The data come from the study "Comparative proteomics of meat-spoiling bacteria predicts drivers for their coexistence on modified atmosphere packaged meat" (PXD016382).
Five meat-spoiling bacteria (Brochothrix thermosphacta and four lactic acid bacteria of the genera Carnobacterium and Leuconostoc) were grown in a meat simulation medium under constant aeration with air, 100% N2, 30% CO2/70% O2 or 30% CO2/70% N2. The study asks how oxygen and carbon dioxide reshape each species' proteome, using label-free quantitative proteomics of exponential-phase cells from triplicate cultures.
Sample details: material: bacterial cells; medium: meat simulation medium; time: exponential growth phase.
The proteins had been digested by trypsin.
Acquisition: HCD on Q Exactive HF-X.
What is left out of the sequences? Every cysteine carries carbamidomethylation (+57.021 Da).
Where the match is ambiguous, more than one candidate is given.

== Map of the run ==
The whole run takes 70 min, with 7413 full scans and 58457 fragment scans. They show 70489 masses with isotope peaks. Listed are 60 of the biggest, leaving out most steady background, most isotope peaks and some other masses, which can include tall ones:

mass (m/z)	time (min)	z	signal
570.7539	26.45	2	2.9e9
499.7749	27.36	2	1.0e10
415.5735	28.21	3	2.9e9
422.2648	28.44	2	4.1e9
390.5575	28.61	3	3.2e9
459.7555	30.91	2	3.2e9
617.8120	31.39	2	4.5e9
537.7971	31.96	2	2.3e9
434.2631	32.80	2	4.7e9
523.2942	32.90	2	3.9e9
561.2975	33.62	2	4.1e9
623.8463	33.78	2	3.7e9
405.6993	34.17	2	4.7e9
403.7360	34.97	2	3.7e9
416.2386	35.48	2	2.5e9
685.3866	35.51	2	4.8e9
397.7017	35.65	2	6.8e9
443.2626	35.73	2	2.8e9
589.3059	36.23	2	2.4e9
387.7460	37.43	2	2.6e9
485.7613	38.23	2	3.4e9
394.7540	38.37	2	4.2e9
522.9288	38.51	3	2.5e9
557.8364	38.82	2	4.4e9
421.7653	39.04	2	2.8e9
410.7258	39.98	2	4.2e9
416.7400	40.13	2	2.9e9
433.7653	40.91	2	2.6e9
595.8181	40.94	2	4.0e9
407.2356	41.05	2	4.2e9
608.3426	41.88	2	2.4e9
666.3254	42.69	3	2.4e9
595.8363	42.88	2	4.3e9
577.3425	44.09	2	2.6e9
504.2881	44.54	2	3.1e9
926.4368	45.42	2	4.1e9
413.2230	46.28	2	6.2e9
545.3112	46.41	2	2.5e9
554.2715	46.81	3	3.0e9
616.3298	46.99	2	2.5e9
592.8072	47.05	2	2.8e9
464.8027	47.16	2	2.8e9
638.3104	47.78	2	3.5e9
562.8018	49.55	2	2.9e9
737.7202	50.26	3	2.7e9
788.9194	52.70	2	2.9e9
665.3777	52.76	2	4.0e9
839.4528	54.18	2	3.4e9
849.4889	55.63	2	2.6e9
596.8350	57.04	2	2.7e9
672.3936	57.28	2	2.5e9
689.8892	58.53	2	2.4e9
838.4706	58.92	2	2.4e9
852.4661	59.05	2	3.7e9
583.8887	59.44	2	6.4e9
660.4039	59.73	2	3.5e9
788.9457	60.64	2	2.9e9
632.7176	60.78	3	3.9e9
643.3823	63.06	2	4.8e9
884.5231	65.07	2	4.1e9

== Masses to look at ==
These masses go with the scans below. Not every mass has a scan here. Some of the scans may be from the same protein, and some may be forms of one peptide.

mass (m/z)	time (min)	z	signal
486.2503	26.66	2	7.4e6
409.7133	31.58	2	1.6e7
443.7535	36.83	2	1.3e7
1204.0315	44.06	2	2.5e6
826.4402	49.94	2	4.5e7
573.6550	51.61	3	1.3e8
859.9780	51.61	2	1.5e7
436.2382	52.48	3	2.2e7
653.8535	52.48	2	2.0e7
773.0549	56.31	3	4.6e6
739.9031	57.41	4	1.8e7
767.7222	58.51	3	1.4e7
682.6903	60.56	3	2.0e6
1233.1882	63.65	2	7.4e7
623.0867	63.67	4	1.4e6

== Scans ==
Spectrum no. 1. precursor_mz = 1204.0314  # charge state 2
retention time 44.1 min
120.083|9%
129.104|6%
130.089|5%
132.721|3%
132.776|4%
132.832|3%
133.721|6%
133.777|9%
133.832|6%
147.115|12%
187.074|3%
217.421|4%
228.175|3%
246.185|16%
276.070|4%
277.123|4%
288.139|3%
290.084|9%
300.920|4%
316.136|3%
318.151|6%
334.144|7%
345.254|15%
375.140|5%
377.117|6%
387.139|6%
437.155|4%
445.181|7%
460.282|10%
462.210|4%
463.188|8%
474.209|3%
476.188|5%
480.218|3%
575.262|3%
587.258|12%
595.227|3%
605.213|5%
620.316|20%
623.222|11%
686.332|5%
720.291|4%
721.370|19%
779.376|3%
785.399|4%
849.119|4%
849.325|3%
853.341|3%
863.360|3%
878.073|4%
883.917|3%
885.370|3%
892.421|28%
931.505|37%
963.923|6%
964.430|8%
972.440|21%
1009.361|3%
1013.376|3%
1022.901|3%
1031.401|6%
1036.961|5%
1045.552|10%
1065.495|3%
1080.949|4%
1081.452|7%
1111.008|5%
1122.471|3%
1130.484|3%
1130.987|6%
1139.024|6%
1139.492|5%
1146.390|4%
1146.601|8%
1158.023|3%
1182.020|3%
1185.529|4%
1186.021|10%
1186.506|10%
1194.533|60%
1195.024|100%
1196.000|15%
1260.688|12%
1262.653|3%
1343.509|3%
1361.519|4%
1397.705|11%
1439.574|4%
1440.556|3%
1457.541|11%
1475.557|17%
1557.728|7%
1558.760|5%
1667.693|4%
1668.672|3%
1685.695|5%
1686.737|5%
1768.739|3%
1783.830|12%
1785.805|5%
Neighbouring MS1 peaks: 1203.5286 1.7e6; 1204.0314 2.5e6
Best hit: unidentified

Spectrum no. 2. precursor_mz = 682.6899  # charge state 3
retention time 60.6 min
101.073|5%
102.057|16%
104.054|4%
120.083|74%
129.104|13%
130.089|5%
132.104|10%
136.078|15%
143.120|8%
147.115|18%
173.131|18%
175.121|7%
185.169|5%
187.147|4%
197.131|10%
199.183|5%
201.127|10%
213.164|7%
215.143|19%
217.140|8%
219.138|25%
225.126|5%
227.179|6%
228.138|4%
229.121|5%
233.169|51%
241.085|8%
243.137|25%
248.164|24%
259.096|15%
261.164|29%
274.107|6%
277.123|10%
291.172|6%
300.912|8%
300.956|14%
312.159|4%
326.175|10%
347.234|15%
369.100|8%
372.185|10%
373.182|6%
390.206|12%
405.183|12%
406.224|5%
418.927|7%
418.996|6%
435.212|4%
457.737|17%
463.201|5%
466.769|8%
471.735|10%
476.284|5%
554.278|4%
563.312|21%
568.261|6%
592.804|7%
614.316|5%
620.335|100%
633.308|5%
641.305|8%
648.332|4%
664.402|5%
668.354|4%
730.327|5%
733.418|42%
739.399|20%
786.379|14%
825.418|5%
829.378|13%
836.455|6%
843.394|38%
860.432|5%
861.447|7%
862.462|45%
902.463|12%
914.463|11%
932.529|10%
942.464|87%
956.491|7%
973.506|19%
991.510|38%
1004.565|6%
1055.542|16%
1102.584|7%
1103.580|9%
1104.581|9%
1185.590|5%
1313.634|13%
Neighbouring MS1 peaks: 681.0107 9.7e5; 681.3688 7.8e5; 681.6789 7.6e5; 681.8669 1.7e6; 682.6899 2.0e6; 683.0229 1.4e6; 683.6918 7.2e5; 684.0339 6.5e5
Best hit: IMGHEFAGVIEEIGSEVTK
Confidence: high, 99%
Fragment annotation: 102.057 -> immonium E, 104.054 -> immonium M, 120.083 -> immonium F, 129.104 -> y(1)-H2O, 130.089 -> y(1)-NH3, 147.115 -> y(1), 173.131 -> VT-CO internal, 185.169 -> VI-CO internal, 201.127 -> VT internal, 213.164 -> VI internal, 215.143 -> IE-CO internal, 217.140 -> a(2), 225.126 -> IE-H2O internal, 228.138 -> AGV internal, 229.121 -> EV internal, 241.085 -> EE-H2O internal, 243.137 -> IE internal, 248.164 -> y(2), 259.096 -> EE internal, 274.107 -> GSE internal, 277.123 -> EF internal, 347.234 -> y(3), 372.185 -> IEE internal, 405.183 -> EFAG internal, 471.735 -> b(9) 2+, 476.284 -> y(4), 563.312 -> y(5), 568.261 -> b(5), 592.804 -> b(11) 2+, 620.335 -> y(6), 733.418 -> y(7), 786.379 -> b(7), 843.394 -> b(8), 862.462 -> y(8), 914.463 -> a(9), 942.464 -> b(9), 973.506 -> y(9)-H2O, 991.510 -> y(9), 1055.542 -> b(10), 1313.634 -> b(12)

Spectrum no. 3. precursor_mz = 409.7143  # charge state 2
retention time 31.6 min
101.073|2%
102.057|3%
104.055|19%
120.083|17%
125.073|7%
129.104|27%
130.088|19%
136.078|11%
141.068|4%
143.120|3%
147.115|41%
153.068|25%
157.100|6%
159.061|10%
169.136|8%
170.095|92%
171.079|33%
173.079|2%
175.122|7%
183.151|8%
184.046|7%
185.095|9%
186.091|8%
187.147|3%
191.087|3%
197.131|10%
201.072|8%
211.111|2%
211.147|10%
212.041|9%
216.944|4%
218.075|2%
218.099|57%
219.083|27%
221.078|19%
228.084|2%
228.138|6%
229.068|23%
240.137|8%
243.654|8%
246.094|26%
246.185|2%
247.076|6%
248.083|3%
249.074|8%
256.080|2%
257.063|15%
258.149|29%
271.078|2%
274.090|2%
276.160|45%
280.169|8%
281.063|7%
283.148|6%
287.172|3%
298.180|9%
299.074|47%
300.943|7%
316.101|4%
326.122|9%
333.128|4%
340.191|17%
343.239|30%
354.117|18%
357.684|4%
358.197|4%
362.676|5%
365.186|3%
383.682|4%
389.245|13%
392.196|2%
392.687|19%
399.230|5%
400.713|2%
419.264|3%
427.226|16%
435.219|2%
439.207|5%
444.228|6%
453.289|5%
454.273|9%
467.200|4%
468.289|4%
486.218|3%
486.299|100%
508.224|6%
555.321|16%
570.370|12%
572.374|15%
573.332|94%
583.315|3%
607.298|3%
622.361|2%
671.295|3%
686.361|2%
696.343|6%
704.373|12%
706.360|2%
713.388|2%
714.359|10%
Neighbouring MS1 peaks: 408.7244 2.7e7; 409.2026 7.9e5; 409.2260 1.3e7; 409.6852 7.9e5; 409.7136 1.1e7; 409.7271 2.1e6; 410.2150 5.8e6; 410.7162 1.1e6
Best hit: NMSPLEK
Confidence: high, 99%
Fragment annotation: 102.057 -> immonium E, 104.055 -> immonium M, 129.104 -> y(1)-H2O, 130.088 -> y(1)-NH3, 147.115 -> y(1), 157.100 -> SP-CO internal, 183.151 -> PL-CO internal, 185.095 -> SP internal, 191.087 -> MS-CO internal, 201.072 -> MS-H2O internal, 211.147 -> PL internal, 218.099 -> a(2), 219.083 -> MS internal, 228.084 -> b(2)-H2O, 229.068 -> b(2)-NH3, 243.654 -> y(4) 2+, 246.094 -> b(2), 258.149 -> y(2)-H2O, 276.160 -> y(2), 280.169 -> SPL-H2O internal, 287.172 -> y(5) 2+, 298.180 -> SPL internal, 316.101 -> b(3)-NH3, 333.128 -> b(3), 340.191 -> PLE internal, 389.245 -> y(3), 427.226 -> SPLE internal, 468.289 -> y(4)-H2O, 486.299 -> y(4), 555.321 -> y(5)-H2O, 573.332 -> y(5), 686.361 -> y(6)-H2O, 704.373 -> y(6)

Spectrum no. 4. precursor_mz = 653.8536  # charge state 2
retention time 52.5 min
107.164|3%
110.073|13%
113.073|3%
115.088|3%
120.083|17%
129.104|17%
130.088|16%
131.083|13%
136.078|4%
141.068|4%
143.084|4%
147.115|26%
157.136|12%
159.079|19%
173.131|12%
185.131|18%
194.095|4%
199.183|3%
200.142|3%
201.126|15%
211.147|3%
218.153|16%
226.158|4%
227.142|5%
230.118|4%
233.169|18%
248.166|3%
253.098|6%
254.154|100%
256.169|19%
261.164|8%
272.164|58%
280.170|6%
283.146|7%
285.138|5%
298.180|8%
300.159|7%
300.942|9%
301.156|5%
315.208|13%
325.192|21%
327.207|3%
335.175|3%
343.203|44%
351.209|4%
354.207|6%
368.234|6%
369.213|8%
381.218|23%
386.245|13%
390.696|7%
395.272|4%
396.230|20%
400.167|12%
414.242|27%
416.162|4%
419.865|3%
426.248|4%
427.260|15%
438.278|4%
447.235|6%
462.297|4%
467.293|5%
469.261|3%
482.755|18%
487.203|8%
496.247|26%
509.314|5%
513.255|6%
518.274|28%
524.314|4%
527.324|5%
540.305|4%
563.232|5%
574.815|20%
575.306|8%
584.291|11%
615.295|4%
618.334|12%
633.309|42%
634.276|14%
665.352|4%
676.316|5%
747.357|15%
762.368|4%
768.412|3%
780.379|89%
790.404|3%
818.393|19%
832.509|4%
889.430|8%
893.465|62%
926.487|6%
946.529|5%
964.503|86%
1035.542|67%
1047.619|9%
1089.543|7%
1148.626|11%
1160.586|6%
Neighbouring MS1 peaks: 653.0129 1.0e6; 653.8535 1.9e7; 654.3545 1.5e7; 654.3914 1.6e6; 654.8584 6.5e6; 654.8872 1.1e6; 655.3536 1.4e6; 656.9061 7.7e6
Best hit: ASLAAIFHDYAK
Confidence: high, 99%
Fragment annotation: 110.073 -> immonium H, 115.088 -> AA-CO internal, 120.083 -> immonium F, 129.104 -> y(1)-H2O, 130.088 -> y(1)-NH3, 131.083 -> a(2), 136.078 -> immonium Y, 141.068 -> b(2)-H2O, 143.084 -> AA internal, 147.115 -> y(1), 157.136 -> LA-CO internal, 159.079 -> b(2), 185.131 -> LA internal, 200.142 -> y(2)-H2O, 201.126 -> y(2)-NH3, 218.153 -> y(2), 233.169 -> IF-CO internal, 253.098 -> HD internal, 254.154 -> b(3)-H2O, 256.169 -> LAA internal, 261.164 -> IF internal, 272.164 -> b(3), 285.138 -> FH internal, 315.208 -> a(4), 325.192 -> b(4)-H2O, 343.203 -> b(4), 381.218 -> y(3), 386.245 -> a(5), 390.696 -> y(6) 2+, 396.230 -> b(5)-H2O, 400.167 -> FHD internal, 414.242 -> b(5), 416.162 -> HDY internal, 447.235 -> y(7) 2+, 469.261 -> AIFH internal, 482.755 -> y(8) 2+, 487.203 -> HDYA internal, 496.247 -> y(4), 509.314 -> b(6)-H2O, 513.255 -> IFHD internal, 518.274 -> y(9) 2+, 527.324 -> b(6), 563.232 -> FHDY internal, 574.815 -> y(10) 2+, 615.295 -> y(5)-H2O, 618.334 -> y(11) 2+, 633.309 -> y(5), 762.368 -> y(6)-H2O, 780.379 -> y(6), 893.465 -> y(7), 926.487 -> b(9), 964.503 -> y(8), 1035.542 -> y(9), 1089.543 -> b(10), 1148.626 -> y(10), 1160.586 -> b(11)

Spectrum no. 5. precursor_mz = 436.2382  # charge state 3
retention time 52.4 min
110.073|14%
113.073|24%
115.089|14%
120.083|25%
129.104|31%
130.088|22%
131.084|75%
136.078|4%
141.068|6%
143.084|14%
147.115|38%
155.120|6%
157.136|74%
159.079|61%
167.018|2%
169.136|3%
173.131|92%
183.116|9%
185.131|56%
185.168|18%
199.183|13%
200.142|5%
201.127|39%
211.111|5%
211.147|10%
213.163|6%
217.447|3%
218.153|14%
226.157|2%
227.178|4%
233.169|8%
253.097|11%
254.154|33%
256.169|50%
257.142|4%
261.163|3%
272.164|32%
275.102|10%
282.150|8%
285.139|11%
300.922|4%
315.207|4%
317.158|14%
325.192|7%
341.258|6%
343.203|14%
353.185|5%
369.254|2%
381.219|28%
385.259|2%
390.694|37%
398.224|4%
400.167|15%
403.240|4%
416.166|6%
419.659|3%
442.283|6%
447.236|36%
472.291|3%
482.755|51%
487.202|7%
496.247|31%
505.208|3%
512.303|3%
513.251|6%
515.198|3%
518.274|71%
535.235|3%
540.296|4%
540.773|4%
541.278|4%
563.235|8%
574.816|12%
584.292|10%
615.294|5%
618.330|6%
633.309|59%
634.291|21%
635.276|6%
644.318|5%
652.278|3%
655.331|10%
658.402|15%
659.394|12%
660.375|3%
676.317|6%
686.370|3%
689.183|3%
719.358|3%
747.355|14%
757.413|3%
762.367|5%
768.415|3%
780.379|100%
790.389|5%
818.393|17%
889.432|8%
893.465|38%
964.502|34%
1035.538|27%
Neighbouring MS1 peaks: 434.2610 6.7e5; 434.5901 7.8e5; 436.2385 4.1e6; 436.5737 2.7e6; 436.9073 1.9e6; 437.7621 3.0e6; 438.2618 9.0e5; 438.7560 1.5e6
Same neutral mass as scan 4, at another charge and at about the same time. The peaks in common include that scan's y(7), y(7) 2+, y(8), y(8) 2+, y(9), y(9) 2+, y(10) 2+ and y(11) 2+.
Best hit: ASLAAIFHDYAK
Confidence: high, 99%
Fragment annotation: 110.073 -> immonium H, 115.089 -> AA-CO internal, 120.083 -> immonium F, 129.104 -> y(1)-H2O, 130.088 -> y(1)-NH3, 131.084 -> a(2), 136.078 -> immonium Y, 141.068 -> b(2)-H2O, 143.084 -> AA internal, 147.115 -> y(1), 157.136 -> LA-CO internal, 159.079 -> b(2), 185.131 -> LA internal, 200.142 -> y(2)-H2O, 201.127 -> y(2)-NH3, 218.153 -> y(2), 233.169 -> IF-CO internal, 253.097 -> HD internal, 254.154 -> b(3)-H2O, 256.169 -> LAA internal, 257.142 -> FH-CO internal, 261.163 -> IF internal, 272.164 -> b(3), 285.139 -> FH internal, 315.207 -> a(4), 317.158 -> y(5) 2+, 325.192 -> b(4)-H2O, 343.203 -> b(4), 369.254 -> LAAI internal, 381.219 -> y(3), 390.694 -> y(6) 2+, 398.224 -> IFH internal, 400.167 -> FHD internal, 403.240 -> AAIF internal, 447.236 -> y(7) 2+, 482.755 -> y(8) 2+, 487.202 -> HDYA internal, 496.247 -> y(4), 513.251 -> IFHD internal, 518.274 -> y(9) 2+, 563.235 -> FHDY internal, 574.816 -> y(10) 2+, 615.294 -> y(5)-H2O, 618.330 -> y(11) 2+, 633.309 -> y(5), 762.367 -> y(6)-H2O, 780.379 -> y(6), 893.465 -> y(7), 964.502 -> y(8), 1035.538 -> y(9)

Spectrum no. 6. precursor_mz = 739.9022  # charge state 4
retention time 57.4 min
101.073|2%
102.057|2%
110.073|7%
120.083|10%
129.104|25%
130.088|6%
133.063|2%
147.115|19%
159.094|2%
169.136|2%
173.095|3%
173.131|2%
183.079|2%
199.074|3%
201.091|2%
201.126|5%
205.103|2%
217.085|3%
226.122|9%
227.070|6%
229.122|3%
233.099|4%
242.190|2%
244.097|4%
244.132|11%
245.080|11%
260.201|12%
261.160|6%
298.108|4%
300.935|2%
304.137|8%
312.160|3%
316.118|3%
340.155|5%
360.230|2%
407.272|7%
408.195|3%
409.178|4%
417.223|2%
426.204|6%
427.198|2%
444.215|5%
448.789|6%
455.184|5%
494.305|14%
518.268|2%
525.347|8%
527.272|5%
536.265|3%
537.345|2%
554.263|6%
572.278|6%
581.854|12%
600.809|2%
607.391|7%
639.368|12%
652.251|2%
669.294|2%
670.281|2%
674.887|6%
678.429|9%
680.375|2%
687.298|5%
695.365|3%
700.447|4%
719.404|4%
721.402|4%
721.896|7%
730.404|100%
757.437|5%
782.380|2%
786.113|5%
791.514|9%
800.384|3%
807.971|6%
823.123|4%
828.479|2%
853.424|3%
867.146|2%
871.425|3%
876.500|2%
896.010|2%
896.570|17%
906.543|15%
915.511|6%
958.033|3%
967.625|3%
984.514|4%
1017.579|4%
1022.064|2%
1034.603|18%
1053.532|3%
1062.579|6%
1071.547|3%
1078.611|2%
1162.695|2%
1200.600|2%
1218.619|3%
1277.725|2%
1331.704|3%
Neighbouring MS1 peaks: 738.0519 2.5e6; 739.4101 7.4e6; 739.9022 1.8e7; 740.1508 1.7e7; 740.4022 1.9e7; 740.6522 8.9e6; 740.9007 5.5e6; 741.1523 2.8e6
Best hit: EDLDQSLLQYHPNLWHAPVGAVLVNK
Confidence: high, 99%
Fragment annotation: 101.073 -> immonium Q, 102.057 -> a(1), 110.073 -> immonium H, 129.104 -> y(1)-H2O, 130.088 -> y(1)-NH3, 147.115 -> y(1), 159.094 -> immonium W, 217.085 -> a(2), 227.070 -> b(2)-H2O, 244.132 -> y(2)-NH3, 245.080 -> b(2), 261.160 -> y(2), 340.155 -> b(3)-H2O, 360.230 -> y(3), 444.215 -> LDQS internal, 448.789 -> y(9) 2+, 455.184 -> b(4)-H2O, 537.345 -> PVGAVL internal, 670.281 -> b(6)-H2O, 700.447 -> y(7), 719.404 -> y(19) 3+, 786.113 -> y(21) 3+, 807.971 -> y(15) 2+, 867.146 -> y(23) 3+, 876.500 -> y(16) 2+, 896.570 -> y(9), 958.033 -> y(17) 2+, 1022.064 -> y(18) 2+, 1078.611 -> y(19) 2+

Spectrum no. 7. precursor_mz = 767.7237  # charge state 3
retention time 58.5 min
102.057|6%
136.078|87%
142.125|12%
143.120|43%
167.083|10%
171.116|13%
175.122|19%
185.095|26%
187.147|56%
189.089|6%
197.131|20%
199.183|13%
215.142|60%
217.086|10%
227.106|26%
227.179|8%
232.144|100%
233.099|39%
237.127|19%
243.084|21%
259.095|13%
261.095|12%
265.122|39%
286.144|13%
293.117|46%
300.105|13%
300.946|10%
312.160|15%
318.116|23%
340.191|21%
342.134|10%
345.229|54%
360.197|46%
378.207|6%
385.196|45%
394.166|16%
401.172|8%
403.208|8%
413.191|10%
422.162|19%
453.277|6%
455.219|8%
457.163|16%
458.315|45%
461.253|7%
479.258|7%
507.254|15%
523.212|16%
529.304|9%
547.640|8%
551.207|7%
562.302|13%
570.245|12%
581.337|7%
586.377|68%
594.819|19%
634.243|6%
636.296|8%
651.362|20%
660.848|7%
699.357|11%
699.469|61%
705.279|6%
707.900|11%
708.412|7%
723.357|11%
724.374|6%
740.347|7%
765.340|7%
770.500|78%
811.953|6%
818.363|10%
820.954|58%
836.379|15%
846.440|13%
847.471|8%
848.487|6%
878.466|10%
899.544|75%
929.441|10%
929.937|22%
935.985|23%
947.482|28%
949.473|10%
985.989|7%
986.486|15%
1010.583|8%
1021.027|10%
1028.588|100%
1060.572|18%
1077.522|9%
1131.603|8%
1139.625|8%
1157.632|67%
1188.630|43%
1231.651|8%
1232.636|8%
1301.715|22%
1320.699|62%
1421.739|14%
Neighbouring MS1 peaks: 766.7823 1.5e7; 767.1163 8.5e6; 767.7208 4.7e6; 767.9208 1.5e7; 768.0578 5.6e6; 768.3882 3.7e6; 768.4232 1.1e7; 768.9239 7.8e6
Best hit: EMGIDDPEILGAITFHTTGQR
Confidence: high, 99%
Fragment annotation: 102.057 -> a(1), 175.122 -> y(1), 233.099 -> a(2), 243.084 -> b(2)-H2O, 261.095 -> b(2), 286.144 -> GID internal, 300.105 -> b(3)-H2O, 318.116 -> b(3), 340.191 -> PEI internal, 342.134 -> DPE internal, 401.172 -> GIDD internal, 413.191 -> b(4)-H2O, 453.277 -> PEIL internal, 455.219 -> DPEI internal, 457.163 -> DDPE internal, 461.253 -> y(4), 562.302 -> y(5), 581.337 -> PEILGA internal, 594.819 -> y(11) 2+, 651.362 -> y(12) 2+, 699.357 -> y(6), 707.900 -> y(13) 2+, 811.953 -> y(15)-H2O 2+, 820.954 -> y(15) 2+, 846.440 -> y(7), 878.466 -> y(16) 2+, 935.985 -> y(17) 2+, 947.482 -> y(8), 1021.027 -> y(19) 2+, 1060.572 -> y(9), 1131.603 -> y(10), 1188.630 -> y(11), 1301.715 -> y(12)
Probably co-isolated: ITYEEEALQIIGR, 2+, precursor 767.92. Ions: 215.142 -> b(2), 232.144 -> y(2), 345.229 -> y(3), 378.207 -> b(3), 458.315 -> y(4), 507.254 -> b(4), 586.377 -> y(5), 636.296 -> b(5), 765.340 -> b(6), 770.500 -> y(7), 836.379 -> b(7), 899.544 -> y(8), 1028.588 -> y(9), 1077.522 -> b(9), 1157.632 -> y(10), 1320.699 -> y(11), 1421.739 -> y(12)

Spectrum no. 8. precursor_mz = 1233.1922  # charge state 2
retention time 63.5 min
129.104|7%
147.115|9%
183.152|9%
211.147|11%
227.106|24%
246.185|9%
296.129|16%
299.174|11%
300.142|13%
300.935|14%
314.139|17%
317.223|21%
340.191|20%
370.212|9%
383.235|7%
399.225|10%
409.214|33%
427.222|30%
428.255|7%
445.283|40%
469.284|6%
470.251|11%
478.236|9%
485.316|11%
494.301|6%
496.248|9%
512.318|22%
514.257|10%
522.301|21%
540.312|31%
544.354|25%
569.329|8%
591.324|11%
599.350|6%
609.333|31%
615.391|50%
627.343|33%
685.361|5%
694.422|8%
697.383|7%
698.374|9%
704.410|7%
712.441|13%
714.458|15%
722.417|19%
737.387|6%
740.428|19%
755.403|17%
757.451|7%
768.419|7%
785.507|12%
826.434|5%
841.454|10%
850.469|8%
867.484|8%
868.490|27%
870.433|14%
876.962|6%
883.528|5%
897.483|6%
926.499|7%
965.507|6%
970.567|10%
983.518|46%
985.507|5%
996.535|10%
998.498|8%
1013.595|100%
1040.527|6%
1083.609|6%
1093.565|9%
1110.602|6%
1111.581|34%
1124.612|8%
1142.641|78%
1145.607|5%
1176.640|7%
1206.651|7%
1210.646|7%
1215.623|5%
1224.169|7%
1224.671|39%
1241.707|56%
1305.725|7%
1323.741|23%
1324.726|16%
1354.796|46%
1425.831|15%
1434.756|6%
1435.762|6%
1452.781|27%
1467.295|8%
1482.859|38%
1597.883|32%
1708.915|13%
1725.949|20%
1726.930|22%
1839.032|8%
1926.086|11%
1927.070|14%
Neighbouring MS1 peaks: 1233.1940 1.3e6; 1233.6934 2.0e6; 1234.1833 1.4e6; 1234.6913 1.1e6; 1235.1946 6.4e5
Best hit: LPESLSLQDGALVEPMAVAVQAVK
Confidence: high, 99%
Fragment annotation: 129.104 -> y(1)-H2O, 147.115 -> y(1), 183.152 -> a(2), 211.147 -> b(2), 227.106 -> PE internal, 246.185 -> y(2), 296.129 -> PES-H2O internal, 299.174 -> AVQ internal, 300.142 -> PMA internal, 314.139 -> PES internal, 317.223 -> y(3), 340.191 -> b(3), 370.212 -> AVQA internal, 409.214 -> b(4)-H2O, 427.222 -> b(4), 428.255 -> y(4)-NH3, 445.283 -> y(4), 470.251 -> PMAVA internal, 512.318 -> a(5), 514.257 -> PESLS internal, 522.301 -> b(5)-H2O, 540.312 -> b(5), 544.354 -> y(5), 599.350 -> a(6), 609.333 -> b(6)-H2O, 615.391 -> y(6), 627.343 -> b(6), 704.410 -> y(14)-H2O 2+, 714.458 -> y(7), 722.417 -> b(7)-H2O, 740.428 -> b(7), 785.507 -> y(8), 868.490 -> b(8), 965.507 -> b(9)-H2O, 983.518 -> b(9), 1013.595 -> y(10), 1093.565 -> b(11)-H2O, 1111.581 -> b(11), 1142.641 -> y(11), 1176.640 -> y(23) 2+, 1206.651 -> b(12)-H2O, 1224.671 -> b(12), 1241.707 -> y(12), 1305.725 -> b(13)-H2O, 1323.741 -> b(13), 1354.796 -> y(13), 1425.831 -> y(14), 1434.756 -> b(14)-H2O, 1435.762 -> b(14)-NH3, 1452.781 -> b(14), 1482.859 -> y(15), 1597.883 -> y(16), 1708.915 -> y(17)-NH3, 1725.949 -> y(17), 1839.032 -> y(18)

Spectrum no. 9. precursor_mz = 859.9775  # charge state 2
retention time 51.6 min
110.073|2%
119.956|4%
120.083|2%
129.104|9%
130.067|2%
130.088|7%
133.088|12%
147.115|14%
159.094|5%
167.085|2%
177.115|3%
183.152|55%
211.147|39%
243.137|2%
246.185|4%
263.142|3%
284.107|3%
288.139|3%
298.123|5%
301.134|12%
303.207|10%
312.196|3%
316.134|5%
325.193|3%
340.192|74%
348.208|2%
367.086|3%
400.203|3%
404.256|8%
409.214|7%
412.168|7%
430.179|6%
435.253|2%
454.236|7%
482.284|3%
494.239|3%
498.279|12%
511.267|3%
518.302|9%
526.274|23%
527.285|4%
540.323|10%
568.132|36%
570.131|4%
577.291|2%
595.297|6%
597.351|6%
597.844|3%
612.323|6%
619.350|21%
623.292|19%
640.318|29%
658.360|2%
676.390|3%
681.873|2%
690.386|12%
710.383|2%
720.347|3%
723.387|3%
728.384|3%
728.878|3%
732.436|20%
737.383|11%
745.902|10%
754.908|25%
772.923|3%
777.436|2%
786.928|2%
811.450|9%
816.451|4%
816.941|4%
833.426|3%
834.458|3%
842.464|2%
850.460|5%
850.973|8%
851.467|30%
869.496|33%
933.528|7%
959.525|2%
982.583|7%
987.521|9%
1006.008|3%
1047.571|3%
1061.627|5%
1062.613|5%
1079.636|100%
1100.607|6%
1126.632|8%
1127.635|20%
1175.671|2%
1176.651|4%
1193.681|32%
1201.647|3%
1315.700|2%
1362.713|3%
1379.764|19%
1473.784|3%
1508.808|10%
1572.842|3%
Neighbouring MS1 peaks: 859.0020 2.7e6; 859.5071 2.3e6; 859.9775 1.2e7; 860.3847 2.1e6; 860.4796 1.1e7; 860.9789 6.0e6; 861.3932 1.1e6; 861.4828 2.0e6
Best hit: PIEWNPIHLTNTGVK
Confidence: high, 99%
Fragment annotation: 110.073 -> immonium H, 129.104 -> y(1)-H2O, 130.088 -> y(1)-NH3, 147.115 -> y(1), 159.094 -> immonium W, 183.152 -> a(2), 211.147 -> b(2), 243.137 -> IE internal, 246.185 -> y(2), 288.139 -> EW-CO internal, 298.123 -> EW-H2O internal, 301.134 -> WN internal, 303.207 -> y(3), 312.196 -> a(3), 316.134 -> EW internal, 325.193 -> NPI internal, 340.192 -> b(3), 348.208 -> PIH internal, 404.256 -> y(4), 412.168 -> EWN-H2O internal, 430.179 -> EWN internal, 435.253 -> y(8) 2+, 498.279 -> a(4), 518.302 -> y(5), 526.274 -> b(4), 540.323 -> y(10) 2+, 612.323 -> a(5), 619.350 -> y(6), 623.292 -> b(5)-NH3, 640.318 -> b(5), 676.390 -> PIHLTN internal, 681.873 -> y(12)-NH3 2+, 690.386 -> y(12) 2+, 720.347 -> b(6)-NH3, 728.384 -> b(13)-H2O 2+, 728.878 -> b(13)-NH3 2+, 732.436 -> y(7), 737.383 -> b(13) 2+, 745.902 -> y(13)-H2O 2+, 754.908 -> y(13) 2+, 786.928 -> b(14) 2+, 811.450 -> y(14) 2+, 833.426 -> b(7)-NH3, 850.460 -> b(7), 850.973 -> precursor-H2O 2+, 851.467 -> precursor-NH3 2+, 869.496 -> y(8), 959.525 -> a(8), 982.583 -> y(9), 987.521 -> b(8), 1061.627 -> y(10)-H2O, 1062.613 -> y(10)-NH3, 1079.636 -> y(10), 1100.607 -> b(9), 1175.671 -> y(11)-H2O, 1176.651 -> y(11)-NH3, 1193.681 -> y(11), 1201.647 -> b(10), 1315.700 -> b(11), 1379.764 -> y(12), 1473.784 -> b(13), 1508.808 -> y(13), 1572.842 -> b(14)

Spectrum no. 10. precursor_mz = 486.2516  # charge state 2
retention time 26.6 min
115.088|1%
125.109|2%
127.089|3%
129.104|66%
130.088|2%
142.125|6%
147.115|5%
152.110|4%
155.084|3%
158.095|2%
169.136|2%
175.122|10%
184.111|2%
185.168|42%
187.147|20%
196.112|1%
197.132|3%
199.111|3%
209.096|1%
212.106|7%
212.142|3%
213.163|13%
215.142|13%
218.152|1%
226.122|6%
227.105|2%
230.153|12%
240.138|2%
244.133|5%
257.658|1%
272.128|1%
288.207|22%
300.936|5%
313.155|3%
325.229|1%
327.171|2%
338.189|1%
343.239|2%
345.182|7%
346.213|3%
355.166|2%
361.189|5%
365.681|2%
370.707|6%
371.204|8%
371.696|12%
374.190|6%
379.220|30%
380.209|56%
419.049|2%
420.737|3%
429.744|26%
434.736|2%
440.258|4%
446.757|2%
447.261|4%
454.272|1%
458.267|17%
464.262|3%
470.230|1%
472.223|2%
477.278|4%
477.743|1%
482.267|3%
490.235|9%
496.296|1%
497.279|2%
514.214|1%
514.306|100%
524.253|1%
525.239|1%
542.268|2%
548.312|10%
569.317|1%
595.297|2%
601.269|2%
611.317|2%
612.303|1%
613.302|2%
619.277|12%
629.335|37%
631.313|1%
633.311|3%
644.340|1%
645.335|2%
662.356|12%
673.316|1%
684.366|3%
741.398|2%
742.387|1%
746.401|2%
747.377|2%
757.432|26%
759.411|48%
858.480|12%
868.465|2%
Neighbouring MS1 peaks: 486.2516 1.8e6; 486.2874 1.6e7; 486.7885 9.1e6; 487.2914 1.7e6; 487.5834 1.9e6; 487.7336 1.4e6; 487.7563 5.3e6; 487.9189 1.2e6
Best hit: [Gln->pyro-Glu]-QLKEEGER
Confidence: medium, 80%
Also possible: something else - very low, 20%
Fragment annotation: 158.095 -> y(1)-NH3, 175.122 -> y(1), 197.132 -> a(2), 325.229 -> a(3), 361.189 -> y(3), 365.681 -> y(6)-NH3 2+, 374.190 -> y(6) 2+, 454.272 -> a(4), 464.262 -> b(4)-H2O, 472.223 -> y(4)-H2O, 482.267 -> b(4), 490.235 -> y(4), 601.269 -> y(5)-H2O, 611.317 -> b(5), 619.277 -> y(5), 747.377 -> y(6)
Probably co-isolated: LTKDPELR, 2+, precursor 486.29. Ions: 215.142 -> b(2), 288.207 -> y(2), 343.239 -> b(3), 458.267 -> b(4), 514.306 -> y(4), 629.335 -> y(5), 684.366 -> b(6), 757.432 -> y(6), 858.480 -> y(7)

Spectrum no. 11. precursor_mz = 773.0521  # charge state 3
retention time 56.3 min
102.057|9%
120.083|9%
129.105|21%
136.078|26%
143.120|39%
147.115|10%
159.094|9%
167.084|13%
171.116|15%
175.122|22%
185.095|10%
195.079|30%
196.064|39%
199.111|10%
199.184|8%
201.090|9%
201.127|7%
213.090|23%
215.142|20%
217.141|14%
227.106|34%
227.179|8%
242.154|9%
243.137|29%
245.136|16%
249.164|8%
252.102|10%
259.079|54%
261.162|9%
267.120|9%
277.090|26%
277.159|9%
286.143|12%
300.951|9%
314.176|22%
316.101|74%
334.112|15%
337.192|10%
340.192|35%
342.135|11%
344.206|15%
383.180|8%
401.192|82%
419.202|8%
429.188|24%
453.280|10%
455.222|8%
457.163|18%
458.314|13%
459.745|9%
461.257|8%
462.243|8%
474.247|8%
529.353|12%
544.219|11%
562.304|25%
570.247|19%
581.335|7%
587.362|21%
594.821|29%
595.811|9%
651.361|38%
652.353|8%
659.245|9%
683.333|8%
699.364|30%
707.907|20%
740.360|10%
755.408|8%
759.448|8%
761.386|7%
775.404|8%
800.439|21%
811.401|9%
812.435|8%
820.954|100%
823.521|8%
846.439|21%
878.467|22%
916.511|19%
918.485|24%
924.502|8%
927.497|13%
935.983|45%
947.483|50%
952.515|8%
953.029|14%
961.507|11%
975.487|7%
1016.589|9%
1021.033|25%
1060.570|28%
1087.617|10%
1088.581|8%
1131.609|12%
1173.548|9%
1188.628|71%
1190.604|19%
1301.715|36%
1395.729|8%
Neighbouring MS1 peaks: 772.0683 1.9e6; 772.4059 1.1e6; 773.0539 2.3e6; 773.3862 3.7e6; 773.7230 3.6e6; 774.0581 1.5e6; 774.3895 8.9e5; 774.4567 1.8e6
Compared with scan 7, this peptide measures about 15.99 Da heavier. Shared peaks include that scan's y(11) 2+, y(12), y(12) 2+, y(13) 2+, y(15) 2+, y(16) 2+, y(17) 2+ and y(19) 2+.
Best hit: EM[Oxidation]GIDDPEILGAITFHTTGQR
Confidence: high, 99%
Fragment annotation: 102.057 -> a(1), 120.083 -> immonium F, 143.120 -> GI-CO internal, 171.116 -> GI internal, 175.122 -> y(1), 199.111 -> PE-CO internal, 199.184 -> IL-CO internal, 213.090 -> b(2)-CH4SO, 215.142 -> IT internal, 227.106 -> PE internal, 227.179 -> IL internal, 242.154 -> LGA internal, 243.137 -> EI internal, 259.079 -> b(2)-H2O, 277.090 -> b(2), 286.143 -> GID internal, 316.101 -> b(3)-H2O, 334.112 -> b(3), 340.192 -> PEI internal, 342.135 -> DPE internal, 429.188 -> b(4)-H2O, 453.280 -> PEIL internal, 455.222 -> DPEI internal, 457.163 -> DDPE internal, 461.257 -> y(4), 474.247 -> y(8) 2+, 544.219 -> b(5)-H2O, 562.304 -> y(5), 581.335 -> PEILGA internal, 594.821 -> y(11) 2+, 651.361 -> y(12) 2+, 659.245 -> b(6)-H2O, 699.364 -> y(6), 707.907 -> y(13) 2+, 812.435 -> y(15)-NH3 2+, 820.954 -> y(15) 2+, 846.439 -> y(7), 878.467 -> y(16) 2+, 935.983 -> y(17) 2+, 947.483 -> y(8), 1021.033 -> y(19) 2+, 1060.570 -> y(9), 1131.609 -> y(10), 1188.628 -> y(11), 1301.715 -> y(12)

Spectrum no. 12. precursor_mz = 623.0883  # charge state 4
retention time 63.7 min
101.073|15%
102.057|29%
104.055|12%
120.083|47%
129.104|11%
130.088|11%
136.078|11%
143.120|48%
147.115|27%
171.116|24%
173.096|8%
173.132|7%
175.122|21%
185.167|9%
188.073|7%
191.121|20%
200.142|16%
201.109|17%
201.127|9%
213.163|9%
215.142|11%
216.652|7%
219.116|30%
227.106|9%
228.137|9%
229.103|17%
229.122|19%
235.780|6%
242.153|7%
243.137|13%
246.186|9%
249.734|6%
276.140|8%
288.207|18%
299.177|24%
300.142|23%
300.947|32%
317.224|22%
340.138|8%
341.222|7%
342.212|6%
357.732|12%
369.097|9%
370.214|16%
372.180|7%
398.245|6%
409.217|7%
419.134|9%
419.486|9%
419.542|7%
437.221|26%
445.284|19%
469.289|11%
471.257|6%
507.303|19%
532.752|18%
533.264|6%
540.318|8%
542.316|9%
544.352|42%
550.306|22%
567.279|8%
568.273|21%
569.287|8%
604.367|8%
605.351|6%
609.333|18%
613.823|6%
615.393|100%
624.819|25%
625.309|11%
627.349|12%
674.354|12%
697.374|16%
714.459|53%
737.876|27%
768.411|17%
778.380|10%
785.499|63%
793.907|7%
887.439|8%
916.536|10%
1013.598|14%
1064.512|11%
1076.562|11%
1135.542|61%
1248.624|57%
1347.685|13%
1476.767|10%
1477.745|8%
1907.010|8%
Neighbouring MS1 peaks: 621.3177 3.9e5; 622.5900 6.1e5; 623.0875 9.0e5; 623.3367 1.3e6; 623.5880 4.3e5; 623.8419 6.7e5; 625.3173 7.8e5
Against scan 8, this peptide measures about 23.95 Da heavier. Shared peaks include that scan's y(2), y(3), y(4), y(5), y(6), y(7), y(8) and y(10). Shifted by that mass: scan 8's b(11) to 1135.542, b(12) to 1248.624, b(13) to 1347.685.
Best hit: LPESLSLQDGALVEPMAVAVQAVK + an aluminium ion in place of three protons (+23.958 Da) (site open)
Confidence: fairly high, 90%
Fragment annotation: 101.073 -> immonium Q, 102.057 -> immonium E, 104.055 -> immonium M, 129.104 -> y(1)-H2O, 130.088 -> y(1)-NH3, 147.115 -> y(1), 242.153 -> GAL internal, 246.186 -> y(2), 299.177 -> AVQ internal, 300.142 -> PMA internal, 317.224 -> y(3), 341.222 -> GALV internal, 357.732 -> y(7) 2+, 370.214 -> AVQA internal, 398.245 -> VAVQ internal, 445.284 -> y(4), 507.303 -> y(10) 2+, 544.352 -> y(5), 615.393 -> y(6), 714.459 -> y(7), 785.499 -> y(8), 916.536 -> y(9), 1013.598 -> y(10), 1064.512 -> b(10), 1135.542 -> b(11), 1248.624 -> b(12), 1347.685 -> b(13)

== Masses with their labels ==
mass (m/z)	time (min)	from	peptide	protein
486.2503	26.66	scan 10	[Gln->pyro-Glu]-QLKEEGER (uncertain)	yqeK, if the peptide is right
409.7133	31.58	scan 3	NMSPLEK	yqeK
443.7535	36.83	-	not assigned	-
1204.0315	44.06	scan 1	not assigned	-
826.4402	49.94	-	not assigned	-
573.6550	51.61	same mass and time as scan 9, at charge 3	PIEWNPIHLTNTGVK	bdhA
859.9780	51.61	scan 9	PIEWNPIHLTNTGVK	bdhA
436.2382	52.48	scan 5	ASLAAIFHDYAK	yqeK
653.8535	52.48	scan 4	ASLAAIFHDYAK	yqeK
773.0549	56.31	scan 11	EM[Oxidation]GIDDPEILGAITFHTTGQR	yqeK
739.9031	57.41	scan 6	EDLDQSLLQYHPNLWHAPVGAVLVNK	yqeK
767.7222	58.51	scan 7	EMGIDDPEILGAITFHTTGQR	yqeK
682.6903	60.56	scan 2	IMGHEFAGVIEEIGSEVTK	bdhA
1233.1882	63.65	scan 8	LPESLSLQDGALVEPMAVAVQAVK	bdhA
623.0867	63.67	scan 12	LPESLSLQDGALVEPMAVAVQAVK with an aluminium ion in place of three protons (+23.958 Da); the site is not settled	bdhA

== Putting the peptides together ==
- Scans 2, 8, 9 and 12: 3 peptides of Butanediol dehydrogenase (bdhA, A0A1D2L4Z9). These scans cover residues 67-85, 138-161 and 271-285 of its 349 residues.
- Scans 3, 4, 5, 6, 7 and 11: 4 peptides of bis(5'-nucleosyl)-tetraphosphatase (symmetrical) (yqeK, A0A1D2LGG1). These scans cover residues 43-54 and 68-121 of its 196 residues. Scan 10 may belong here too.